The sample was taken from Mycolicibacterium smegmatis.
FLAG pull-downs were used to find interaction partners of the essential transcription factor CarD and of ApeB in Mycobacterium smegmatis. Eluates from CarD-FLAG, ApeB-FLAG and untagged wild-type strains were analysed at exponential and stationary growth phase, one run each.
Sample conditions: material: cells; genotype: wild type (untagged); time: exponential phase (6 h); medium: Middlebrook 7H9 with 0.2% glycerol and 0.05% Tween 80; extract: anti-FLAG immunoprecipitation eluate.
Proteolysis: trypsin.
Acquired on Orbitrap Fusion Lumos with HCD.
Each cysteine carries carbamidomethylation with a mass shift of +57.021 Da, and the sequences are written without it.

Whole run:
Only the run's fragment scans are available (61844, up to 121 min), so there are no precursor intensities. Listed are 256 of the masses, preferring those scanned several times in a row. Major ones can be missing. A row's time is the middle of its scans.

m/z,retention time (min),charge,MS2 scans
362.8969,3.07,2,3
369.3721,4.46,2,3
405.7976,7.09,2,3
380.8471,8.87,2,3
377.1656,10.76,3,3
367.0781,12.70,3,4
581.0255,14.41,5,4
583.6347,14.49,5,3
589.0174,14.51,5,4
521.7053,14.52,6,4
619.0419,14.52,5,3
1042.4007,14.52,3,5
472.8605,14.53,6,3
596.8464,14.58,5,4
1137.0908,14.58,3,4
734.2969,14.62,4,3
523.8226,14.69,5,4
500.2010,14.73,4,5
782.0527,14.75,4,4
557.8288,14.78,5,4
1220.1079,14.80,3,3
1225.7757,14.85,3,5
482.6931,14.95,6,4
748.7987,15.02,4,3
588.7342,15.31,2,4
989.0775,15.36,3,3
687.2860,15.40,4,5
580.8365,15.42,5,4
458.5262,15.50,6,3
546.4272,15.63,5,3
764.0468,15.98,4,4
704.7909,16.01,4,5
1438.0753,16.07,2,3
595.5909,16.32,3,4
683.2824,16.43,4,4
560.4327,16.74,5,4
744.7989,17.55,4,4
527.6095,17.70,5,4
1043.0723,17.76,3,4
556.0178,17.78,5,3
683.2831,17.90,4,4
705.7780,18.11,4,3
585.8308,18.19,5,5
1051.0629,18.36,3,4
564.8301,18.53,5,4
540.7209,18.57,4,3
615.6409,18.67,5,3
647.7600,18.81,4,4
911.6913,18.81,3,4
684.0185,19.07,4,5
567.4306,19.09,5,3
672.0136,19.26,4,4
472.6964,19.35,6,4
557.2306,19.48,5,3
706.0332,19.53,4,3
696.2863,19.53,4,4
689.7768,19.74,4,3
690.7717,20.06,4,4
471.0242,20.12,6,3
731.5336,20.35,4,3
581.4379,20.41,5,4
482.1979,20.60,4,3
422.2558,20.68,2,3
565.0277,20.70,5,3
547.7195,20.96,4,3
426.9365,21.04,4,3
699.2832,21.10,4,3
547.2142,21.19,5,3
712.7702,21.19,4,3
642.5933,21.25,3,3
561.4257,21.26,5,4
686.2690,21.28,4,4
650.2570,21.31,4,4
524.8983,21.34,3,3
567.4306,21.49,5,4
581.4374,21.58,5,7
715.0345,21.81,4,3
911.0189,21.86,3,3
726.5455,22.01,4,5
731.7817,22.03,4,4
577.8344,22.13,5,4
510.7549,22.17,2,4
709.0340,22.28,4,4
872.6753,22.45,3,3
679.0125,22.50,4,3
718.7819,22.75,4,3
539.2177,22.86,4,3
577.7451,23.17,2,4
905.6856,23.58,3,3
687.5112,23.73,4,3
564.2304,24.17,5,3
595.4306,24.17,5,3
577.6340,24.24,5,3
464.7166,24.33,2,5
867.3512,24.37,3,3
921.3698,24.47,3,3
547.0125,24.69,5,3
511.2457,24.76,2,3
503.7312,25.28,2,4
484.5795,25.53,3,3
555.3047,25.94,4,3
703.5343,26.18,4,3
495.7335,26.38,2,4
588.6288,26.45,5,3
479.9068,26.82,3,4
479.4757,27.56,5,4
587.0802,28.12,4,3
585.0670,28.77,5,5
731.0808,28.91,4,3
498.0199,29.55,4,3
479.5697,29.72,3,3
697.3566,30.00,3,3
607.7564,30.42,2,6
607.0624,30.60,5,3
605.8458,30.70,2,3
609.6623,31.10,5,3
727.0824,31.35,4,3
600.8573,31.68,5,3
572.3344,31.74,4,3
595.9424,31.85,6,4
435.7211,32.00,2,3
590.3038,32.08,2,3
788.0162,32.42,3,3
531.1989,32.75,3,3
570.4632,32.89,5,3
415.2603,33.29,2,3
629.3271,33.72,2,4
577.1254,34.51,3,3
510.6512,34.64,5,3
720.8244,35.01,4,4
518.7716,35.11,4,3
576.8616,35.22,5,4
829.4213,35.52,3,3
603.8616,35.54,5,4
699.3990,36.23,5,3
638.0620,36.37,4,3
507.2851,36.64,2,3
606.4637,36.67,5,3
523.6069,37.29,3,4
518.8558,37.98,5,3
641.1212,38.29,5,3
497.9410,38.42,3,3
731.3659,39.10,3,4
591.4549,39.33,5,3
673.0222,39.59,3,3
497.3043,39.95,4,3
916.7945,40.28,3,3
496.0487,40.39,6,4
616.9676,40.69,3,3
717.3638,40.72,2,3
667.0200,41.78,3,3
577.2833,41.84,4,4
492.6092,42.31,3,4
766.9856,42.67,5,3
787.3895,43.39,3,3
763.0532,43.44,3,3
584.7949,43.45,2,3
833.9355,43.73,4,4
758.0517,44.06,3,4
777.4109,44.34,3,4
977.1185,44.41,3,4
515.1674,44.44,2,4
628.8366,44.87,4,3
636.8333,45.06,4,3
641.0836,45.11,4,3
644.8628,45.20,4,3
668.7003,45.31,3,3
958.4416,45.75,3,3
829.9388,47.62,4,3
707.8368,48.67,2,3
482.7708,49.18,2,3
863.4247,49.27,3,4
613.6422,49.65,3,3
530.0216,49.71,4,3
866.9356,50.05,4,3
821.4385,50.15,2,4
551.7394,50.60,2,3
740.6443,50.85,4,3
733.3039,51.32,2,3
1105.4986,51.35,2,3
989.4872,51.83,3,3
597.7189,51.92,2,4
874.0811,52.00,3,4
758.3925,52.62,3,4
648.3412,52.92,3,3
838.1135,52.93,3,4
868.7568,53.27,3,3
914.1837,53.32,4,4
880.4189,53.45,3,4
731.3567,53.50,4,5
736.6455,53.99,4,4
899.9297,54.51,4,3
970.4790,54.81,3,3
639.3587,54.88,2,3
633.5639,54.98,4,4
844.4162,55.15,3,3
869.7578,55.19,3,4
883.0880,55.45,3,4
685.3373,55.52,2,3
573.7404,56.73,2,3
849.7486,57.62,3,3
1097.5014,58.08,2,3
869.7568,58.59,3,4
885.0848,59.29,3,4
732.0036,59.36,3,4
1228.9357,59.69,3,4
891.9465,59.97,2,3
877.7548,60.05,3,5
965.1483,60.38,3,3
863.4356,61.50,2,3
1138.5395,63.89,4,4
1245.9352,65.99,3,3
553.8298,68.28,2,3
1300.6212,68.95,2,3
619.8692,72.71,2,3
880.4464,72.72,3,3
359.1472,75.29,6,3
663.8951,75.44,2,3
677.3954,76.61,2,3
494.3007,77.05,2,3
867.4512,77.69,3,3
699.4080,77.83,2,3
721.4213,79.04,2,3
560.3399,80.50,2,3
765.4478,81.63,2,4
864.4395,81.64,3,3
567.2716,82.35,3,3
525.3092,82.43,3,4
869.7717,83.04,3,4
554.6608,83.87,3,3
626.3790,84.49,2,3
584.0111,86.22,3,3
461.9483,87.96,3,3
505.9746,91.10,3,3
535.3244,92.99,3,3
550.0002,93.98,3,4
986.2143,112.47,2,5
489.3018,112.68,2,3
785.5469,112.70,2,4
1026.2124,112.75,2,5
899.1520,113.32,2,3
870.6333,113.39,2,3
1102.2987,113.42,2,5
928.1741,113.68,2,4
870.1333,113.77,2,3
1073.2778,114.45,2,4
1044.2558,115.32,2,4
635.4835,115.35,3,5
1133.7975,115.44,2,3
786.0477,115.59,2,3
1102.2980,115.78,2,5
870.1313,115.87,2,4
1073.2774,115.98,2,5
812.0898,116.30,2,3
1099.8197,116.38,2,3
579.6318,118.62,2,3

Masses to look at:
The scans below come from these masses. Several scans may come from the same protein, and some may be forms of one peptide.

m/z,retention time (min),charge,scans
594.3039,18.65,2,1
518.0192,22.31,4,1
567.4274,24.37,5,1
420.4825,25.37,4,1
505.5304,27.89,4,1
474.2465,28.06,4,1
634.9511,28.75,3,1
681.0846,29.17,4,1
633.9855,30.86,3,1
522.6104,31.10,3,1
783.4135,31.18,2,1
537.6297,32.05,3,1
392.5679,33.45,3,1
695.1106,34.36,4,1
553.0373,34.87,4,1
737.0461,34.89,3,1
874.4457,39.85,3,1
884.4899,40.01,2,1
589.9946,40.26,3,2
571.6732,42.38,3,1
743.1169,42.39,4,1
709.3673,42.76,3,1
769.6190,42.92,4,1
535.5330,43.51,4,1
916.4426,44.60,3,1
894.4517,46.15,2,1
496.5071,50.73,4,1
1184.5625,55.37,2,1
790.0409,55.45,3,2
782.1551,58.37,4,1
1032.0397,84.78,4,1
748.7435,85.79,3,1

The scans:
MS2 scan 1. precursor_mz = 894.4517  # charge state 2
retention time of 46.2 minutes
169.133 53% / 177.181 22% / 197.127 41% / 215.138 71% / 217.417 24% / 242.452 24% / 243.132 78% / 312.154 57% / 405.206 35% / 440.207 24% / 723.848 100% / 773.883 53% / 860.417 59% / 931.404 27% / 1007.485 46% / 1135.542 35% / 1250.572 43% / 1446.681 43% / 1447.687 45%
Candidates:
#1 EIVPVDQFNNLNTER - 0.99
Protein: Conserved integral membrane protein (MSMEI_5546, I7GEN2)
Assignments: {"405.21": "y3+", "860.42": "y7+", "1007.49": "y8+", "1135.54": "y9+", "1250.57": "y10+", "1446.68": "y12+", "723.85": "y12++", "243.13": "b2+", "215.14": "a2+", "169.13": "internal-VP-CO", "197.13": "internal-VP", "312.15": "internal-PVD", "1447.69": "y12+ iso1"}

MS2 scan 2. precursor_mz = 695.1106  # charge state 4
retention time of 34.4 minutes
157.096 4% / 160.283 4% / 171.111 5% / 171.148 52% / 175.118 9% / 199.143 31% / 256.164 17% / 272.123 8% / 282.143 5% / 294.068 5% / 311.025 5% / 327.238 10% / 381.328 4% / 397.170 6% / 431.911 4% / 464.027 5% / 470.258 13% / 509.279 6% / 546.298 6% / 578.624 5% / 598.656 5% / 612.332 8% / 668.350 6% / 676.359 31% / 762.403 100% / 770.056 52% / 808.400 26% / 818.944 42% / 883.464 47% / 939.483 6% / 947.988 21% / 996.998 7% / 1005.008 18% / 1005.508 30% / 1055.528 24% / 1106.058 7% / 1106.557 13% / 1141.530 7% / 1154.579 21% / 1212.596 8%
Candidates:
#1 VVGVDPTTNEEITAQNGRYGPYLKR - 0.99
Protein: DNA topoisomerase 1 (topA, A0R5D9)
Assignments: {"175.12": "y1+", "612.33": "y10++", "676.36": "y11++", "762.40": "y13++", "818.94": "y14++", "546.30": "y14+++", "947.99": "y16++", "1005.01": "y17++", "1055.53": "y18++", "1106.06": "y19++", "1154.58": "y20++", "770.06": "y20+++", "808.40": "y21+++", "199.14": "b2+", "256.16": "b3+", "470.26": "b5+", "668.35": "b7+", "1141.53": "b11+", "171.15": "a2+", "157.10": "internal-VG", "272.12": "internal-GVD", "1005.51": "y17++ iso1", "1106.56": "y19++ iso1"}

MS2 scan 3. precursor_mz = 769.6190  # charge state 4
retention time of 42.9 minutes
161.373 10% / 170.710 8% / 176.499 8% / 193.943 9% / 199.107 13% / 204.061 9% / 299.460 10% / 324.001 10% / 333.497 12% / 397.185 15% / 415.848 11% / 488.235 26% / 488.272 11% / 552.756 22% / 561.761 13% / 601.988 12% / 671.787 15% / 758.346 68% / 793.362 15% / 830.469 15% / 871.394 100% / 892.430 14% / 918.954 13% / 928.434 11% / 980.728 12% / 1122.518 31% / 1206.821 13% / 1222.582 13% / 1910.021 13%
Candidates:
#1 DGRFGPYVTEVLPEPEDGGDDGTAGTPAKK - 0.60
#2 anything else - 0.40
Protein: DNA topoisomerase 1 (topA, A0R5D9), if the peptide is right
Assignments: {"830.47": "y9+", "758.35": "y16++", "871.39": "y18++", "793.36": "b7+", "397.19": "b7++", "892.43": "b8+", "1122.52": "b10+", "561.76": "b10++", "488.24": "b9-H2O++", "552.76": "b10-H2O++", "199.11": "internal-TP"}

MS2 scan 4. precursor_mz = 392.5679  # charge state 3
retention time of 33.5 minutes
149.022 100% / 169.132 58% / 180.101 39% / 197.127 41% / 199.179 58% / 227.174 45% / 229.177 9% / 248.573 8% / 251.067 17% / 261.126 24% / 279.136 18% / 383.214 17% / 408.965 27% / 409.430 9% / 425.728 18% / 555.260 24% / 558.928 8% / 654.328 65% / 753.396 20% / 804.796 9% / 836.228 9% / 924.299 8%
Candidates:
#1 LLVPVVGDAHR - 0.99
Protein: Xaa-Pro dipeptidyl-peptidase C-terminal domain-containing protein (MSMEI_5144, I7FRY2)
Assignments: {"383.21": "y3+", "555.26": "y5+", "654.33": "y6+", "753.40": "y7+", "425.73": "y8++", "227.17": "b2+", "199.18": "a2+"}

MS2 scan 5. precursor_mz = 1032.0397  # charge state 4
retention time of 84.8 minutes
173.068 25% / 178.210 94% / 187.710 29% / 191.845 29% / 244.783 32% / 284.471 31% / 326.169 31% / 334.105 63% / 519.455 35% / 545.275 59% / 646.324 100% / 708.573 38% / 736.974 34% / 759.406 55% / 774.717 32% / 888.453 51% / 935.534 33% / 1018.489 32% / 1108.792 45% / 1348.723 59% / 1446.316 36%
Candidates:
#1 SMDLETVTLEDALKLLSLPRVVGVDPTTNEEITAQNGR - 0.60
#2 anything else - 0.40
Protein: DNA topoisomerase 1 (topA, A0R5D9), if the peptide is right
Assignments: {"545.28": "y5+", "646.32": "y6+", "759.41": "y7+", "888.45": "y8+", "1446.32": "y27++", "334.11": "b3+"}

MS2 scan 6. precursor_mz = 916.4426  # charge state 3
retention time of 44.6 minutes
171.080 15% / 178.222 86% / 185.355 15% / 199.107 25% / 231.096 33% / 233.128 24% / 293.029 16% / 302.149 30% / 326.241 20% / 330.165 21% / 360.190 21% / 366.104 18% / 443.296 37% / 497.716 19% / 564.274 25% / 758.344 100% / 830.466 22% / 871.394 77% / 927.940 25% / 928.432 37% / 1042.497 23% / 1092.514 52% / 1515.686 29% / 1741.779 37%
Candidates:
#1 FGPYVTEVLPEPEDGGDDGTAGTPAKK - 0.90
Protein: DNA topoisomerase 1 (topA, A0R5D9)
Assignments: {"443.30": "y4+", "830.47": "y9+", "1515.69": "y16+", "758.34": "y16++", "1741.78": "y18+", "871.39": "y18++", "927.94": "y19++", "1092.51": "y22++", "302.15": "b3+", "564.27": "b5+", "199.11": "internal-TP", "231.10": "internal-TE", "330.17": "internal-VTE", "360.19": "internal-PYV"}

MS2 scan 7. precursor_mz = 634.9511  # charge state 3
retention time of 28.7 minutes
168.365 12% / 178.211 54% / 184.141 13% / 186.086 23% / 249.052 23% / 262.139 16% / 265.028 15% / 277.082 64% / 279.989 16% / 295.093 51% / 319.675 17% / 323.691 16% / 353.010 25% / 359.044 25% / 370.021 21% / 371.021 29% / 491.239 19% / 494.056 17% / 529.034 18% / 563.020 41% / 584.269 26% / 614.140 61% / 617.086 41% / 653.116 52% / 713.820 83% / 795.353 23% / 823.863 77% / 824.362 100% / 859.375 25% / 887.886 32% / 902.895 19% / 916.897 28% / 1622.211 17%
Candidates:
#1 AGGAGYCVADESTDAFRR - 0.90
Protein: Serine-threonine protein kinase (MSMEG_2410, A0QV12)
Assignments: {"491.24": "y8++", "584.27": "y10++", "713.82": "y12++", "795.35": "y13++", "823.86": "y14++", "859.38": "y15++", "887.89": "y16++", "186.09": "b3+", "824.36": "y14++ iso1"}

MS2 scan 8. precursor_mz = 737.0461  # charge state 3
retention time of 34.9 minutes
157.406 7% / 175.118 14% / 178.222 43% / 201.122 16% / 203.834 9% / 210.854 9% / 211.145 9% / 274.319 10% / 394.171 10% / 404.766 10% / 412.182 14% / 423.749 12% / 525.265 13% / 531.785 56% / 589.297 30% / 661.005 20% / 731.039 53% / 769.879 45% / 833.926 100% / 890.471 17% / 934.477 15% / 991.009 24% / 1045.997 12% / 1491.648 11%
Candidates:
#1 EVNSIKVFDDSEGRPVYVR - 0.90
Protein: DNA topoisomerase 1 (topA, A0R5D9)
Assignments: {"175.12": "y1+", "423.75": "y7++", "531.79": "y9++", "589.30": "y10++", "769.88": "y13++", "833.93": "y14++", "890.47": "y15++", "991.01": "y17++", "661.01": "y17+++", "412.18": "b4-H2O+", "525.27": "b5-H2O+", "201.12": "a2+", "731.04": "precursor-H2O+++"}

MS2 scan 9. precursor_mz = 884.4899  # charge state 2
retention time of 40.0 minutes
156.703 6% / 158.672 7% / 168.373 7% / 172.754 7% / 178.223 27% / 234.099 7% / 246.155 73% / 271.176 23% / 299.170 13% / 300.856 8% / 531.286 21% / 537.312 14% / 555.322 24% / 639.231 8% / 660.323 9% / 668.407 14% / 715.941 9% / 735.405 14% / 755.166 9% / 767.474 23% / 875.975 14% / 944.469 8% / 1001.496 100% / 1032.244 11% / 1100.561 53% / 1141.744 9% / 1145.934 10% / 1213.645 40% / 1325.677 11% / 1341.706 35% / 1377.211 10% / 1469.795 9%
Candidates:
#1 AGGLKQLVGGNLEGIDAR - 0.99
Protein: DNA topoisomerase 1 (topA, A0R5D9)
Assignments: {"246.16": "y2+", "531.29": "y5+", "660.32": "y6+", "944.47": "y9+", "1001.50": "y10+", "1100.56": "y11+", "1213.65": "y12+", "1341.71": "y13+", "1469.80": "y14+", "735.41": "y14++", "299.17": "b4+", "555.32": "b6+", "668.41": "b7+", "767.47": "b8+", "537.31": "b6-H2O+", "271.18": "a4+", "875.98": "precursor-NH3++"}

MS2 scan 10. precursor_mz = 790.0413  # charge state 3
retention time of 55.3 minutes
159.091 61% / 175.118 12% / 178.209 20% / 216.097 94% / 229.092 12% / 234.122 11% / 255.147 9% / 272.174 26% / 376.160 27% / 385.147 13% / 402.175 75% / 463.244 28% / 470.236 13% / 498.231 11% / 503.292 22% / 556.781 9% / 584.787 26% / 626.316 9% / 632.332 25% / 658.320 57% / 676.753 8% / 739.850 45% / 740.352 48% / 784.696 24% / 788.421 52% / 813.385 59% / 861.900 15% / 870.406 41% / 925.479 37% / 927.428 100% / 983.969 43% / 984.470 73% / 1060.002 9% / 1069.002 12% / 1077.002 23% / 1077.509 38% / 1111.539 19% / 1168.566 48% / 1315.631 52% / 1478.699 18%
Candidates:
#1 TNWLNNFYFGGEHGVEGSIAR - 0.99
Protein: DNA topoisomerase 1 (topA, A0R5D9)
Assignments: {"175.12": "y1+", "503.29": "y5+", "632.33": "y6+", "788.42": "y8+", "925.48": "y9+", "463.24": "y9++", "1111.54": "y11+", "1168.57": "y12+", "584.79": "y12++", "1315.63": "y13+", "658.32": "y13++", "1478.70": "y14+", "739.85": "y14++", "813.39": "y15++", "870.41": "y16++", "927.43": "y17++", "983.97": "y18++", "1077.00": "y19++", "216.10": "b2+", "402.18": "b3+", "861.90": "y16-NH3++", "385.15": "b3-NH3+", "498.23": "b4-NH3+", "229.09": "internal-NN", "376.16": "internal-NNF", "159.09": "imm W", "740.35": "y14++ iso1", "984.47": "y18++ iso1", "1077.51": "y19++ iso1"}

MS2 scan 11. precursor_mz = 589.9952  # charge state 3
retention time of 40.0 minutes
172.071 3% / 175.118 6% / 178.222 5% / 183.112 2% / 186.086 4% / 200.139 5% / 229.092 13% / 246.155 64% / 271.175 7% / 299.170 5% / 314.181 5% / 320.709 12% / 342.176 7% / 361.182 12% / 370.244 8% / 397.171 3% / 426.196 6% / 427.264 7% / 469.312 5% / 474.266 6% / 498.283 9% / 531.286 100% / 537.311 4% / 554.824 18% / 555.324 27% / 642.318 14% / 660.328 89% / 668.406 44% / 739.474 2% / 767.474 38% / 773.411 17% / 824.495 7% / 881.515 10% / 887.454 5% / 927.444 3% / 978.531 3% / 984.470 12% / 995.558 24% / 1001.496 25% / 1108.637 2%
The same neutral mass as scan 9, at another charge and at about the same time. Shared peaks include scan 9's b4+, b6+, b7+, b8+, y2+, y5+, y6+ and y10+.
Candidates:
#1 AGGLKQLVGGNLEGIDAR - 0.99
Protein: DNA topoisomerase 1 (topA, A0R5D9)
Assignments: {"175.12": "y1+", "246.16": "y2+", "361.18": "y3+", "474.27": "y4+", "531.29": "y5+", "660.33": "y6+", "773.41": "y7+", "887.45": "y8+", "1001.50": "y10+", "186.09": "b3+", "299.17": "b4+", "427.26": "b5+", "555.32": "b6+", "668.41": "b7+", "767.47": "b8+", "824.50": "b9+", "881.52": "b10+", "995.56": "b11+", "498.28": "b11++", "1108.64": "b12+", "554.82": "b12++", "642.32": "y6-H2O+", "927.44": "y9-NH3+", "984.47": "y10-NH3+", "537.31": "b6-H2O+", "978.53": "b11-NH3+", "271.18": "a4+", "739.47": "a8+", "172.07": "internal-GN", "229.09": "internal-GGN", "342.18": "internal-GGNL", "370.24": "internal-LKQ", "469.31": "internal-KQLV"}

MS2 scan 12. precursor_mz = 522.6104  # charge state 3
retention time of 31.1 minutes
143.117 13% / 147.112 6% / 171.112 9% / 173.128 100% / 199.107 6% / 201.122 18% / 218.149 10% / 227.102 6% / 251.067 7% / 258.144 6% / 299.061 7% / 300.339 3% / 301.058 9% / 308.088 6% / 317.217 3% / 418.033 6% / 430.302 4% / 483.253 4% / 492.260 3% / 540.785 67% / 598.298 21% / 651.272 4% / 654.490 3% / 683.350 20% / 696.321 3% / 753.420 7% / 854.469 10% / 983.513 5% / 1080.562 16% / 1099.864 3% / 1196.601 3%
Candidates:
#1 SLGIDPETGHEIVAK - 0.99
Protein: DNA topoisomerase 1 (topA, A0R5D9)
Assignments: {"147.11": "y1+", "218.15": "y2+", "317.22": "y3+", "430.30": "y4+", "753.42": "y7+", "854.47": "y8+", "983.51": "y9+", "492.26": "y9++", "1080.56": "y10+", "540.79": "y10++", "598.30": "y11++", "683.35": "y13++", "201.12": "b2+", "258.14": "b3+", "483.25": "y9-H2O++", "173.13": "a2+", "143.12": "internal-LG-CO", "171.11": "internal-LG", "199.11": "internal-PE-CO", "227.10": "internal-PE", "651.27": "internal-PETGHE"}

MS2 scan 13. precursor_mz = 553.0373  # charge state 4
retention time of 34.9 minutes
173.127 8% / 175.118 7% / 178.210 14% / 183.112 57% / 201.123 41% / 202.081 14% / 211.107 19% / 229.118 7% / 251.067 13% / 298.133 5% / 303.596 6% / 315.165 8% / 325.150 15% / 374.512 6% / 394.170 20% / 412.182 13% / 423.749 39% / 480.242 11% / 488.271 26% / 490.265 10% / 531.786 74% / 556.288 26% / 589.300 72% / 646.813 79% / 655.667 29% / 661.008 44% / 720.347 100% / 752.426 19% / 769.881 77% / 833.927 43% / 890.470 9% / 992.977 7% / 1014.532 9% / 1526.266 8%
The same neutral mass as scan 8, at another charge and at about the same time. Shared peaks include that scan's y1+, y7++, y9++, y10++, y13++, y14++, y15++ and y17+++.
Candidates:
#1 EVNSIKVFDDSEGRPVYVR - 0.99
Protein: DNA topoisomerase 1 (topA, A0R5D9)
Assignments: {"175.12": "y1+", "423.75": "y7++", "488.27": "y8++", "531.79": "y9++", "589.30": "y10++", "646.81": "y11++", "720.35": "y12++", "769.88": "y13++", "833.93": "y14++", "556.29": "y14+++", "890.47": "y15++", "661.01": "y17+++", "229.12": "b2+", "211.11": "b2-H2O+", "325.15": "b3-H2O+", "412.18": "b4-H2O+", "752.43": "b7-H2O+", "201.12": "a2+", "315.17": "a3+", "202.08": "internal-NS", "490.27": "internal-KVFD"}

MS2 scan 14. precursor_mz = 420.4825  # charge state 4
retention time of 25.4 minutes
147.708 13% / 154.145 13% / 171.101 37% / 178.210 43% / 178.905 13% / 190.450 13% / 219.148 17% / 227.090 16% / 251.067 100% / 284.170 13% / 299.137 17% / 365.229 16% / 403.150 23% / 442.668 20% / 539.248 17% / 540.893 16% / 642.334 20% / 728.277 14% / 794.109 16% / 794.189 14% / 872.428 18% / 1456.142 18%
Candidates:
#1 KHVPVFVTEAMVGHK - 0.90
Protein: Small ribosomal subunit protein uS19 (rpsS, A0QSD5)
Assignments: {"284.17": "y2+", "171.10": "y3++", "642.33": "y6+", "872.43": "y8+", "365.23": "b3+"}

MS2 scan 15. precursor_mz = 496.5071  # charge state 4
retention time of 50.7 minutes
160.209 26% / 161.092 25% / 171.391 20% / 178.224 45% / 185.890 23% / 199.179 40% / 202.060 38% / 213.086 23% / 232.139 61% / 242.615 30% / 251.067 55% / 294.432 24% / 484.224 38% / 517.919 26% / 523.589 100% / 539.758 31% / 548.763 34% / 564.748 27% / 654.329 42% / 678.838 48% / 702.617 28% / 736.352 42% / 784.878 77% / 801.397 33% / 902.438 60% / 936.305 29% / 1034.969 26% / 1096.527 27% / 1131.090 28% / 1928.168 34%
Candidates:
#1 STIIPDFIGHTFAVHDGR - 0.99
Protein: Small ribosomal subunit protein uS19 (rpsS, A0QSD5)
Assignments: {"232.14": "y2+", "484.22": "y4+", "242.62": "y4++", "654.33": "y6+", "801.40": "y7+", "902.44": "y8+", "1096.53": "y10+", "548.76": "y10++", "678.84": "y12++", "736.35": "y13++", "784.88": "y14++", "523.59": "y14+++", "539.76": "y10-H2O++", "161.09": "a2+", "213.09": "internal-PD"}

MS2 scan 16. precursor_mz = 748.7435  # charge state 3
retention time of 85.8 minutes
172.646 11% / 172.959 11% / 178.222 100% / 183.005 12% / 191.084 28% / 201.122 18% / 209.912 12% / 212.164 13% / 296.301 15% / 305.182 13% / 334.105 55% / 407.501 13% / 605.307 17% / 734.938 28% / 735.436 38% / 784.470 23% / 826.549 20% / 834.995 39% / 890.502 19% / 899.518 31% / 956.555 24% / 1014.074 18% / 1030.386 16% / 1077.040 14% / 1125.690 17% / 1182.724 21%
Candidates:
#1 SMDLETVTLEDALKLLSLPR - 0.90
Protein: DNA topoisomerase 1 (topA, A0R5D9)
Assignments: {"826.55": "y7+", "1125.69": "y10+", "734.94": "y13++", "784.47": "y14++", "835.00": "y15++", "899.52": "y16++", "334.11": "b3+", "890.50": "y16-H2O++", "191.08": "a2+", "201.12": "internal-TV", "735.44": "y13++ iso1"}

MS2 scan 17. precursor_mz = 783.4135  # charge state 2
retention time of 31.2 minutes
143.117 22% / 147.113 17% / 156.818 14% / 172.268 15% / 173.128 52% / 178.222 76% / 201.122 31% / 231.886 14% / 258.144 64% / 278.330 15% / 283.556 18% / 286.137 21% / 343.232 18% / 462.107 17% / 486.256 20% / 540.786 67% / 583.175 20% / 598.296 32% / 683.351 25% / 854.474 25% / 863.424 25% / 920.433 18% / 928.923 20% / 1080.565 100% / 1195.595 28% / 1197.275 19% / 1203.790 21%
The same neutral mass as scan 12, at another charge and at about the same time. The peaks in common include that scan's b2+, b3+, y1+, y8+, y10+, y10++, y11++ and y13++.
Candidates:
#1 SLGIDPETGHEIVAK - 0.90
Protein: DNA topoisomerase 1 (topA, A0R5D9)
Assignments: {"147.11": "y1+", "854.47": "y8+", "1080.57": "y10+", "540.79": "y10++", "1195.60": "y11+", "598.30": "y11++", "683.35": "y13++", "201.12": "b2+", "258.14": "b3+", "486.26": "b5+", "173.13": "a2+", "286.14": "internal-GID"}

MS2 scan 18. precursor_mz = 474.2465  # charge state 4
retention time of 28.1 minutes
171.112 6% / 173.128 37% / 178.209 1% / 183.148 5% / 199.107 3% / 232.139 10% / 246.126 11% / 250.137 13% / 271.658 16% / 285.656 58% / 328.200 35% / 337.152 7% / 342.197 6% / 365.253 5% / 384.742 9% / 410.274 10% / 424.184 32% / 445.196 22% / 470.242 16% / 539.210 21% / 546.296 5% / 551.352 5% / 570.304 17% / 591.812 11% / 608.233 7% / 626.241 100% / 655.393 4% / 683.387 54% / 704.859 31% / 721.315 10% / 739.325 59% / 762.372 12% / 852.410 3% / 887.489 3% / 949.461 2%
Against scan 12, this peptide measures about 328.15 Da heavier. Shifted by that mass, divided by the ion's charge: that scan's y2+ to 546.30 (y5+ here), y10++ to 704.86 (y13++ here), y11++ to 762.37 (y14++ here).
Candidates:
#1 SLGIDPETGHEIVAKDGR - 0.90
Protein: DNA topoisomerase 1 (topA, A0R5D9)
Assignments: {"232.14": "y2+", "546.30": "y5+", "887.49": "y8+", "591.81": "y11++", "704.86": "y13++", "470.24": "y13+++", "762.37": "y14++", "852.41": "b9-H2O+", "173.13": "a2+"}

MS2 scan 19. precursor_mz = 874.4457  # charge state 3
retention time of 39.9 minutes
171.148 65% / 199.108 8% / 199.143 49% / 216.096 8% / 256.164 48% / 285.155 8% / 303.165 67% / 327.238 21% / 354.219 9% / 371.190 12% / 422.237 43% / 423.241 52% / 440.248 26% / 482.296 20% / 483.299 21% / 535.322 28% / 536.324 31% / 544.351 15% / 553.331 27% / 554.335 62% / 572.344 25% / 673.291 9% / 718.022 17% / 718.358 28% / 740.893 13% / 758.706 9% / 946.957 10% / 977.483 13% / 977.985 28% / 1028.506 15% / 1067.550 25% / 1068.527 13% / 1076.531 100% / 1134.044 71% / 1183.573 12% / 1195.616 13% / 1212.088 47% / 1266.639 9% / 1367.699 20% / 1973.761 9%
Against scan 2, this peptide measures about 156.10 Da lighter. The peaks in common include that scan's b2+ and b3+. Shifted by that mass, divided by the ion's charge: scan 2's y14++ to 740.89 (y13++ here), y18++ to 977.48 (y17++ here), y20++ to 1076.53 (y19++ here).
Candidates:
#1 VVGVDPTTNEEITAQNGRYGPYLK - 0.90
Protein: DNA topoisomerase 1 (topA, A0R5D9)
Assignments: {"1067.55": "y9+", "1195.62": "y10+", "1367.70": "y12+", "740.89": "y13++", "977.48": "y17++", "1076.53": "y19++", "1134.04": "y20++", "1183.57": "y21++", "1212.09": "y22++", "199.14": "b2+", "256.16": "b3+", "171.15": "a2+", "199.11": "internal-PT", "216.10": "internal-TN", "371.19": "internal-VGVD", "977.99": "y17++ iso1"}

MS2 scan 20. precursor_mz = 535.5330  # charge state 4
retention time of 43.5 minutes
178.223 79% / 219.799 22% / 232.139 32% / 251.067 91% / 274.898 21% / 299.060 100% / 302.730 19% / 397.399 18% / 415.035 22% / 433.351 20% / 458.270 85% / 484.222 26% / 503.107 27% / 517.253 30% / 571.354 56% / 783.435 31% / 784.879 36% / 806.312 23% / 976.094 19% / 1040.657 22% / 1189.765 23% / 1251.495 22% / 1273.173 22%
Compared with scan 15, the neutral mass is about 156.10 Da heavier. Shared peaks include that scan's y2+, y4+ and y14++.
Candidates:
#1 RSTIIPDFIGHTFAVHDGR - 0.90
Protein: Small ribosomal subunit protein uS19 (rpsS, A0QSD5)
Assignments: {"232.14": "y2+", "484.22": "y4+", "784.88": "y14++", "458.27": "b4+", "571.35": "b5+", "783.44": "b7+"}

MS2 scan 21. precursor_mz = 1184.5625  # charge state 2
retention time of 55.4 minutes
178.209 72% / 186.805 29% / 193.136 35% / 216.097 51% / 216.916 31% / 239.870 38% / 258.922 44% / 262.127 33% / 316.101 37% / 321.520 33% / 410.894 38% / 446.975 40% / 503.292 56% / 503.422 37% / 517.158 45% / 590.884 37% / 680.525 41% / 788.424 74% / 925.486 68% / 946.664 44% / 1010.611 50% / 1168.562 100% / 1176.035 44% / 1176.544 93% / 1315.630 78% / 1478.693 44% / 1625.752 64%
The same neutral mass as scan 10, in a different charge state and at about the same time. Recurring here: that scan's b2+, y5+, y8+, y9+, y12+, y13+ and y14+.
Candidates:
#1 TNWLNNFYFGGEHGVEGSIAR - 0.90
Protein: DNA topoisomerase 1 (topA, A0R5D9)
Assignments: {"503.29": "y5+", "788.42": "y8+", "925.49": "y9+", "1168.56": "y12+", "1315.63": "y13+", "1478.69": "y14+", "1625.75": "y15+", "216.10": "b2+", "1176.04": "precursor-NH3++", "1176.54": "precursor-NH3++ iso1"}

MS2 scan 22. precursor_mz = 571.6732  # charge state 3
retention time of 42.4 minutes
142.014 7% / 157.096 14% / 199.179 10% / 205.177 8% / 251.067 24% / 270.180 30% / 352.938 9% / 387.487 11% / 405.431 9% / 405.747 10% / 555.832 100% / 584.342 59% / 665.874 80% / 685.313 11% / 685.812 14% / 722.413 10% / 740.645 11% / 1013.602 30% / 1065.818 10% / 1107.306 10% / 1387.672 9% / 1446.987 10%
Candidates:
#1 GVLLYGPPGTGKTLLAR - 0.90
Protein: ATP-dependent zinc metalloprotease FtsH (ftsH, I7GG40)
Assignments: {"1013.60": "y10+", "555.83": "y11++", "584.34": "y12++", "665.87": "y13++", "722.41": "y14++", "157.10": "b2+", "270.18": "b3+"}

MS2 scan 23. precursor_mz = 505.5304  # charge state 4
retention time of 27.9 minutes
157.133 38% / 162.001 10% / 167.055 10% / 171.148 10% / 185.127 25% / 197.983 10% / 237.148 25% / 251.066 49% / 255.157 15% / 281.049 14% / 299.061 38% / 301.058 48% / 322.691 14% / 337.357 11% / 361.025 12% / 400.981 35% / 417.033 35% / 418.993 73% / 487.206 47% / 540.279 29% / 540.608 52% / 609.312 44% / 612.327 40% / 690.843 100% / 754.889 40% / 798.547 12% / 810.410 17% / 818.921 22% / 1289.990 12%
Candidates:
#1 ALVVQKYGGSSVADAERIR - 0.90
Protein: Aspartokinase (ask, I7GFK4)
Assignments: {"322.69": "y5++", "609.31": "y12++", "690.84": "y13++", "754.89": "y14++", "818.92": "y15++", "612.33": "y17+++", "185.13": "b2+", "810.41": "y15-NH3++", "157.13": "a2+"}

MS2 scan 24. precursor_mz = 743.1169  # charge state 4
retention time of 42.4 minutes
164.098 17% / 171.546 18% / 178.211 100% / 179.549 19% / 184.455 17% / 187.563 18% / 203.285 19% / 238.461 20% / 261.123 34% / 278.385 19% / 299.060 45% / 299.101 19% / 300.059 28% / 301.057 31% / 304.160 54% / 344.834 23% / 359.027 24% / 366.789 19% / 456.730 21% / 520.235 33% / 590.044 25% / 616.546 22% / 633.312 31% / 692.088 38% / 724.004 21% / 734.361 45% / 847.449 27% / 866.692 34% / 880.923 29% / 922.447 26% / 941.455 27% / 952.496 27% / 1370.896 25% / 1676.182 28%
Candidates:
#1 FGPYVTDGETNASLRKGDDVLTITDER - 0.90
Protein: DNA topoisomerase 1 (topA, A0R5D9)
Assignments: {"304.16": "y2+", "520.24": "y4+", "633.31": "y5+", "734.36": "y6+", "847.45": "y7+", "922.45": "y25+++", "692.09": "y25++++", "941.46": "y26+++"}

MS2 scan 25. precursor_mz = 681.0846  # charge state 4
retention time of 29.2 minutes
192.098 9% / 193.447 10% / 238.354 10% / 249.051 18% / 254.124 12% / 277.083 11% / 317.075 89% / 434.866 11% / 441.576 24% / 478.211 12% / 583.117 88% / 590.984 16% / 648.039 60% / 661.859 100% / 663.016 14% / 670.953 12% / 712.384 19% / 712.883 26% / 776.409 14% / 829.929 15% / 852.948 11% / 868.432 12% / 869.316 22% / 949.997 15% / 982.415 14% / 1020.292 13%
Candidates:
#1 AEDAHTEDLSTQTPQQEGLPERLR - 0.60
#2 anything else - 0.40
Protein: Ribonuclease E (rne, A0R152), if the peptide is right
Assignments: {"661.86": "y11++", "441.58": "y11+++", "712.38": "y12++", "776.41": "y13++", "869.32": "b8+", "982.42": "b9+", "712.88": "y12++ iso1"}

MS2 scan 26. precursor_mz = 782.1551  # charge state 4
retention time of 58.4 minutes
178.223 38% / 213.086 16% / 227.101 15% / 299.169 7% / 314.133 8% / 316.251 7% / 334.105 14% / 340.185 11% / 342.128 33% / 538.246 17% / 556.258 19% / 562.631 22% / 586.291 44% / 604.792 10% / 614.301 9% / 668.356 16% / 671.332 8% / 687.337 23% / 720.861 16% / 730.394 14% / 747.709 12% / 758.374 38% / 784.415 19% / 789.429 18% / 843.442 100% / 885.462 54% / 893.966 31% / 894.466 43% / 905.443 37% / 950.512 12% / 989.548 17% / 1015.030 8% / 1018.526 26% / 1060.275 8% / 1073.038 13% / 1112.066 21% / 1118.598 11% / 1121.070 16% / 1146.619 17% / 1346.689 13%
Candidates:
#1 ANLKEDLTPDELTPELAEKLFATPQEGR - 0.99
Protein: DNA topoisomerase 1 (topA, A0R5D9)
Assignments: {"586.29": "y5+", "687.34": "y6+", "758.37": "y7+", "905.44": "y8+", "1018.53": "y9+", "1146.62": "y10+", "1346.69": "y12+", "730.39": "y13++", "843.44": "y15++", "562.63": "y15+++", "893.97": "y16++", "950.51": "y17++", "1015.03": "y18++", "1121.07": "y20++", "747.71": "y20+++", "299.17": "b3+", "671.33": "b6+", "784.42": "b7+", "885.46": "b8+", "720.86": "b13++", "1112.07": "y20-H2O++", "604.79": "b11-H2O++", "213.09": "internal-PD", "227.10": "internal-PE", "314.13": "internal-TPD", "340.19": "internal-PEL", "342.13": "internal-PDE", "556.26": "internal-PDELT", "668.36": "internal-PELAEK", "894.47": "y16++ iso1"}

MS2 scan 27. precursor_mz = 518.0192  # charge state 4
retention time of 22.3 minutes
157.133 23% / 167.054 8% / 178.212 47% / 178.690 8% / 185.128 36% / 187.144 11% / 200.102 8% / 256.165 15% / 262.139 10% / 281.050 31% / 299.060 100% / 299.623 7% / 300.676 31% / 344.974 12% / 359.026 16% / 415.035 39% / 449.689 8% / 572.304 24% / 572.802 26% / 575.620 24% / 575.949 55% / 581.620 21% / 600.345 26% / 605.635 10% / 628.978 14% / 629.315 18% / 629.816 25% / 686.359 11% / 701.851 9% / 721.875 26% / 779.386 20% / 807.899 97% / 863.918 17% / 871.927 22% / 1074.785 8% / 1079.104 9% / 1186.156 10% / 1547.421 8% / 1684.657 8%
Candidates:
#1 LAAAQGDAIDSRYHPSAAVR - 0.99
Protein: Cytochrome bc1 complex cytochrome b subunit (MSMEG_4263, A0R052)
Assignments: {"600.35": "y6+", "300.68": "y6++", "572.30": "y10++", "629.82": "y11++", "686.36": "y12++", "721.88": "y13++", "779.39": "y14++", "807.90": "y15++", "871.93": "y16++", "581.62": "y16+++", "628.98": "y18+++", "185.13": "b2+", "256.17": "b3+", "575.62": "b17+++", "157.13": "a2+", "200.10": "internal-AQ", "572.80": "y10++ iso1", "629.32": "y18+++ iso1"}

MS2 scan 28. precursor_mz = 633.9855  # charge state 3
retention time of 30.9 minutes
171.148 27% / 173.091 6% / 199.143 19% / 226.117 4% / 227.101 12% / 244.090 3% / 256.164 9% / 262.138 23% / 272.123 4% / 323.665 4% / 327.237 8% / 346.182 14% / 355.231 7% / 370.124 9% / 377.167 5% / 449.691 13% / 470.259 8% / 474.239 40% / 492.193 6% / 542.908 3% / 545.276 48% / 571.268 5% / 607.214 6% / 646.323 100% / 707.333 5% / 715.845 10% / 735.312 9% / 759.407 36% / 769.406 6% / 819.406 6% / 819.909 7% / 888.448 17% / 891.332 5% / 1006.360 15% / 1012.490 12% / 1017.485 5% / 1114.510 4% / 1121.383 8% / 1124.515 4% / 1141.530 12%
Relative to scan 19, this peptide measures about 721.38 Da lighter. The peaks in common include that scan's b2+ and b3+. Moved by the same mass, divided by the ion's charge: scan 19's y10+ to 474.24 (y4+ here), y12+ to 646.32 (y6+ here), y19++ to 715.85 (y13++ here).
Candidates:
#1 VVGVDPTTNEEITAQNGR - 0.99
Protein: DNA topoisomerase 1 (topA, A0R5D9)
Assignments: {"346.18": "y3+", "474.24": "y4+", "545.28": "y5+", "646.32": "y6+", "323.67": "y6++", "759.41": "y7+", "888.45": "y8+", "1017.49": "y9+", "715.85": "y13++", "199.14": "b2+", "256.16": "b3+", "355.23": "b4+", "470.26": "b5+", "769.41": "b8+", "1012.49": "b10+", "1141.53": "b11+", "1114.51": "y10-NH3+", "707.33": "y13-NH3++", "1124.52": "b11-NH3+", "171.15": "a2+", "327.24": "a4+", "173.09": "internal-TA", "244.09": "internal-NE", "272.12": "internal-GVD"}

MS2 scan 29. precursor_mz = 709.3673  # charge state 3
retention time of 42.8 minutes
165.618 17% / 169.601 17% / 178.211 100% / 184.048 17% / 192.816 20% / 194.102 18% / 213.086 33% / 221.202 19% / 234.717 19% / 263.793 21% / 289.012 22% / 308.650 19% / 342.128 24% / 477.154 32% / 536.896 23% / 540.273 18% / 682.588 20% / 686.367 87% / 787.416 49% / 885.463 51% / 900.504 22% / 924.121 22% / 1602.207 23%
Candidates:
#1 ANLKEDLTPDELTPELAEK - 0.60
#2 anything else - 0.40
Protein: DNA topoisomerase 1 (topA, A0R5D9), if the peptide is right
Assignments: {"686.37": "y6+", "787.42": "y7+", "900.50": "y8+", "885.46": "b8+", "540.27": "b10-H2O++", "342.13": "internal-PDE"}

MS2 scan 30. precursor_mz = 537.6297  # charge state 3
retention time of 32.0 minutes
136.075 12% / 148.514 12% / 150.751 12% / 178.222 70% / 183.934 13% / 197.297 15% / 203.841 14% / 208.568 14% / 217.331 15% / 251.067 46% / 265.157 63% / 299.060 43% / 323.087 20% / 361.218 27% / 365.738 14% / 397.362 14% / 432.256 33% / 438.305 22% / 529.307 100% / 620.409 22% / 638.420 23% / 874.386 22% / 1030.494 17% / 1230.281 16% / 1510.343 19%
Candidates:
#1 KPVILSVDDDPAVSR - 0.90
Protein: Response regulator receiver modulated FAD-dependent pyridine nucleotide-disulfide oxidoreductase (MSMEI_1480, I7FGH9)
Assignments: {"361.22": "y3+", "432.26": "y4+", "529.31": "y5+", "265.16": "y5++", "874.39": "y8+", "438.31": "b4+", "638.42": "b6+", "620.41": "b6-H2O+"}

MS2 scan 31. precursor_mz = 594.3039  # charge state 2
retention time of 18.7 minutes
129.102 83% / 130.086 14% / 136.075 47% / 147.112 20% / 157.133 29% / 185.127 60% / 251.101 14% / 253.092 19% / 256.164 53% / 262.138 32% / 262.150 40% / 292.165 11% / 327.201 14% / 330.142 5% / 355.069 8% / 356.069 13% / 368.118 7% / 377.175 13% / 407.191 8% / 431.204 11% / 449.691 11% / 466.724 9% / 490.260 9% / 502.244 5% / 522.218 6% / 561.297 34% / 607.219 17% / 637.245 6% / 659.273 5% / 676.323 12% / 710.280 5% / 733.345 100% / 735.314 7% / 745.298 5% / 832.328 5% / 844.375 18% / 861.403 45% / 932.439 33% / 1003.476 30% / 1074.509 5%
Compared with scan 27, the neutral mass is about 881.45 Da lighter. Recurring here: that scan's b2+ and b3+. Shifted by that mass, divided by the ion's charge: scan 27's y16++ to 431.20 (y8++ here).
Candidates:
#1 LAAAQGDAIDSR - 0.99
Protein: Cytochrome bc1 complex cytochrome b subunit (MSMEG_4263, A0R052)
Assignments: {"262.15": "y2+", "377.18": "y3+", "490.26": "y4+", "561.30": "y5+", "676.32": "y6+", "733.35": "y7+", "861.40": "y8+", "431.20": "y8++", "932.44": "y9+", "466.72": "y9++", "1003.48": "y10+", "502.24": "y10++", "1074.51": "y11+", "185.13": "b2+", "256.16": "b3+", "327.20": "b4+", "844.38": "y8-NH3+", "157.13": "a2+"}

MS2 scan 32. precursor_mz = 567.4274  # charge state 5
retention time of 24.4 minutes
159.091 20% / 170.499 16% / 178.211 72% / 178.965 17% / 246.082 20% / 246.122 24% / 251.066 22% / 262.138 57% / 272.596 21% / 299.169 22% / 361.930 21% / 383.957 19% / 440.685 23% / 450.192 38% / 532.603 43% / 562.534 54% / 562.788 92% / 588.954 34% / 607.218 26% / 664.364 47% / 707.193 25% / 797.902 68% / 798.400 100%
Candidates: unidentified

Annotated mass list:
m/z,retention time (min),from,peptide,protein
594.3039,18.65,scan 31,LAAAQGDAIDSR,Cytochrome bc1 complex cytochrome b subunit (A0R052)
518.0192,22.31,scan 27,LAAAQGDAIDSRYHPSAAVR,Cytochrome bc1 complex cytochrome b subunit (A0R052)
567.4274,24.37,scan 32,not assigned,-
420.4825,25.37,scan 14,KHVPVFVTEAMVGHK,rpsS
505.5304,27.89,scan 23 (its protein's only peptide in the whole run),ALVVQKYGGSSVADAERIR,ask (rests on one peptide)
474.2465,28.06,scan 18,SLGIDPETGHEIVAKDGR,topA
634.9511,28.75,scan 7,AGGAGYCVADESTDAFRR,Serine-threonine protein kinase (A0QV12)
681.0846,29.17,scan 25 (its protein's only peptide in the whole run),AEDAHTEDLSTQTPQQEGLPERLR (uncertain),"rne, if the peptide is right (rests on one peptide)"
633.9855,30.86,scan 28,VVGVDPTTNEEITAQNGR,topA
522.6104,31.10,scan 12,SLGIDPETGHEIVAK,topA
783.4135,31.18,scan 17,SLGIDPETGHEIVAK,topA
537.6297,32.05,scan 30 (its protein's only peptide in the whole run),KPVILSVDDDPAVSR,Response regulator receiver modulated FAD-dependent pyridine nucleotide-disulfide oxidoreductase (I7FGH9) (rests on one peptide)
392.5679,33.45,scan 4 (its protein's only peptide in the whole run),LLVPVVGDAHR,Xaa-Pro dipeptidyl-peptidase C-terminal domain-containing protein (I7FRY2) (rests on one peptide)
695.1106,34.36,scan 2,VVGVDPTTNEEITAQNGRYGPYLKR,topA
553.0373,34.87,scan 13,EVNSIKVFDDSEGRPVYVR,topA
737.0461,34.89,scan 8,EVNSIKVFDDSEGRPVYVR,topA
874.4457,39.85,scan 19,VVGVDPTTNEEITAQNGRYGPYLK,topA
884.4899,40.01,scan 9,AGGLKQLVGGNLEGIDAR,topA
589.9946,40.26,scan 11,AGGLKQLVGGNLEGIDAR,topA
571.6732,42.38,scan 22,GVLLYGPPGTGKTLLAR,ftsH
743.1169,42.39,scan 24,FGPYVTDGETNASLRKGDDVLTITDER,topA
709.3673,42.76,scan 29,ANLKEDLTPDELTPELAEK (uncertain),"topA, if the peptide is right"
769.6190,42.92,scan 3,DGRFGPYVTEVLPEPEDGGDDGTAGTPAKK (uncertain),"topA, if the peptide is right"
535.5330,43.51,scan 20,RSTIIPDFIGHTFAVHDGR,rpsS
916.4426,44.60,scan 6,FGPYVTEVLPEPEDGGDDGTAGTPAKK,topA
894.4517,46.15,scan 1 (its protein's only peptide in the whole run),EIVPVDQFNNLNTER,Conserved integral membrane protein (I7GEN2) (rests on one peptide)
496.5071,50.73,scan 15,STIIPDFIGHTFAVHDGR,rpsS
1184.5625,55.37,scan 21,TNWLNNFYFGGEHGVEGSIAR,topA
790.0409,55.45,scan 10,TNWLNNFYFGGEHGVEGSIAR,topA
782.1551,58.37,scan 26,ANLKEDLTPDELTPELAEKLFATPQEGR,topA
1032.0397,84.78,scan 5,SMDLETVTLEDALKLLSLPRVVGVDPTTNEEITAQNGR (uncertain),"topA, if the peptide is right"
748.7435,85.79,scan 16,SMDLETVTLEDALKLLSLPR,topA

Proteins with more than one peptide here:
- Scans 2, 6, 8, 9, 10, 11, 12, 13, 16, 17, 18, 19, 21, 24, 26 and 28: 12 peptides of DNA topoisomerase 1 (topA, A0R5D9). These scans cover residues 596-653, 679-751, 768-812 and 873-899 of its 936 residues. Scans 3, 5 and 29 may belong here too.
- Scans 14, 15 and 20: 3 peptides of Small ribosomal subunit protein uS19 (rpsS, A0QSD5). These scans cover residues 37-70 of its 93 residues.
- Scans 27 and 31: 2 peptides of Cytochrome bc1 complex cytochrome b subunit (MSMEG_4263, A0R052). These scans cover residues 8-27 of its 546 residues.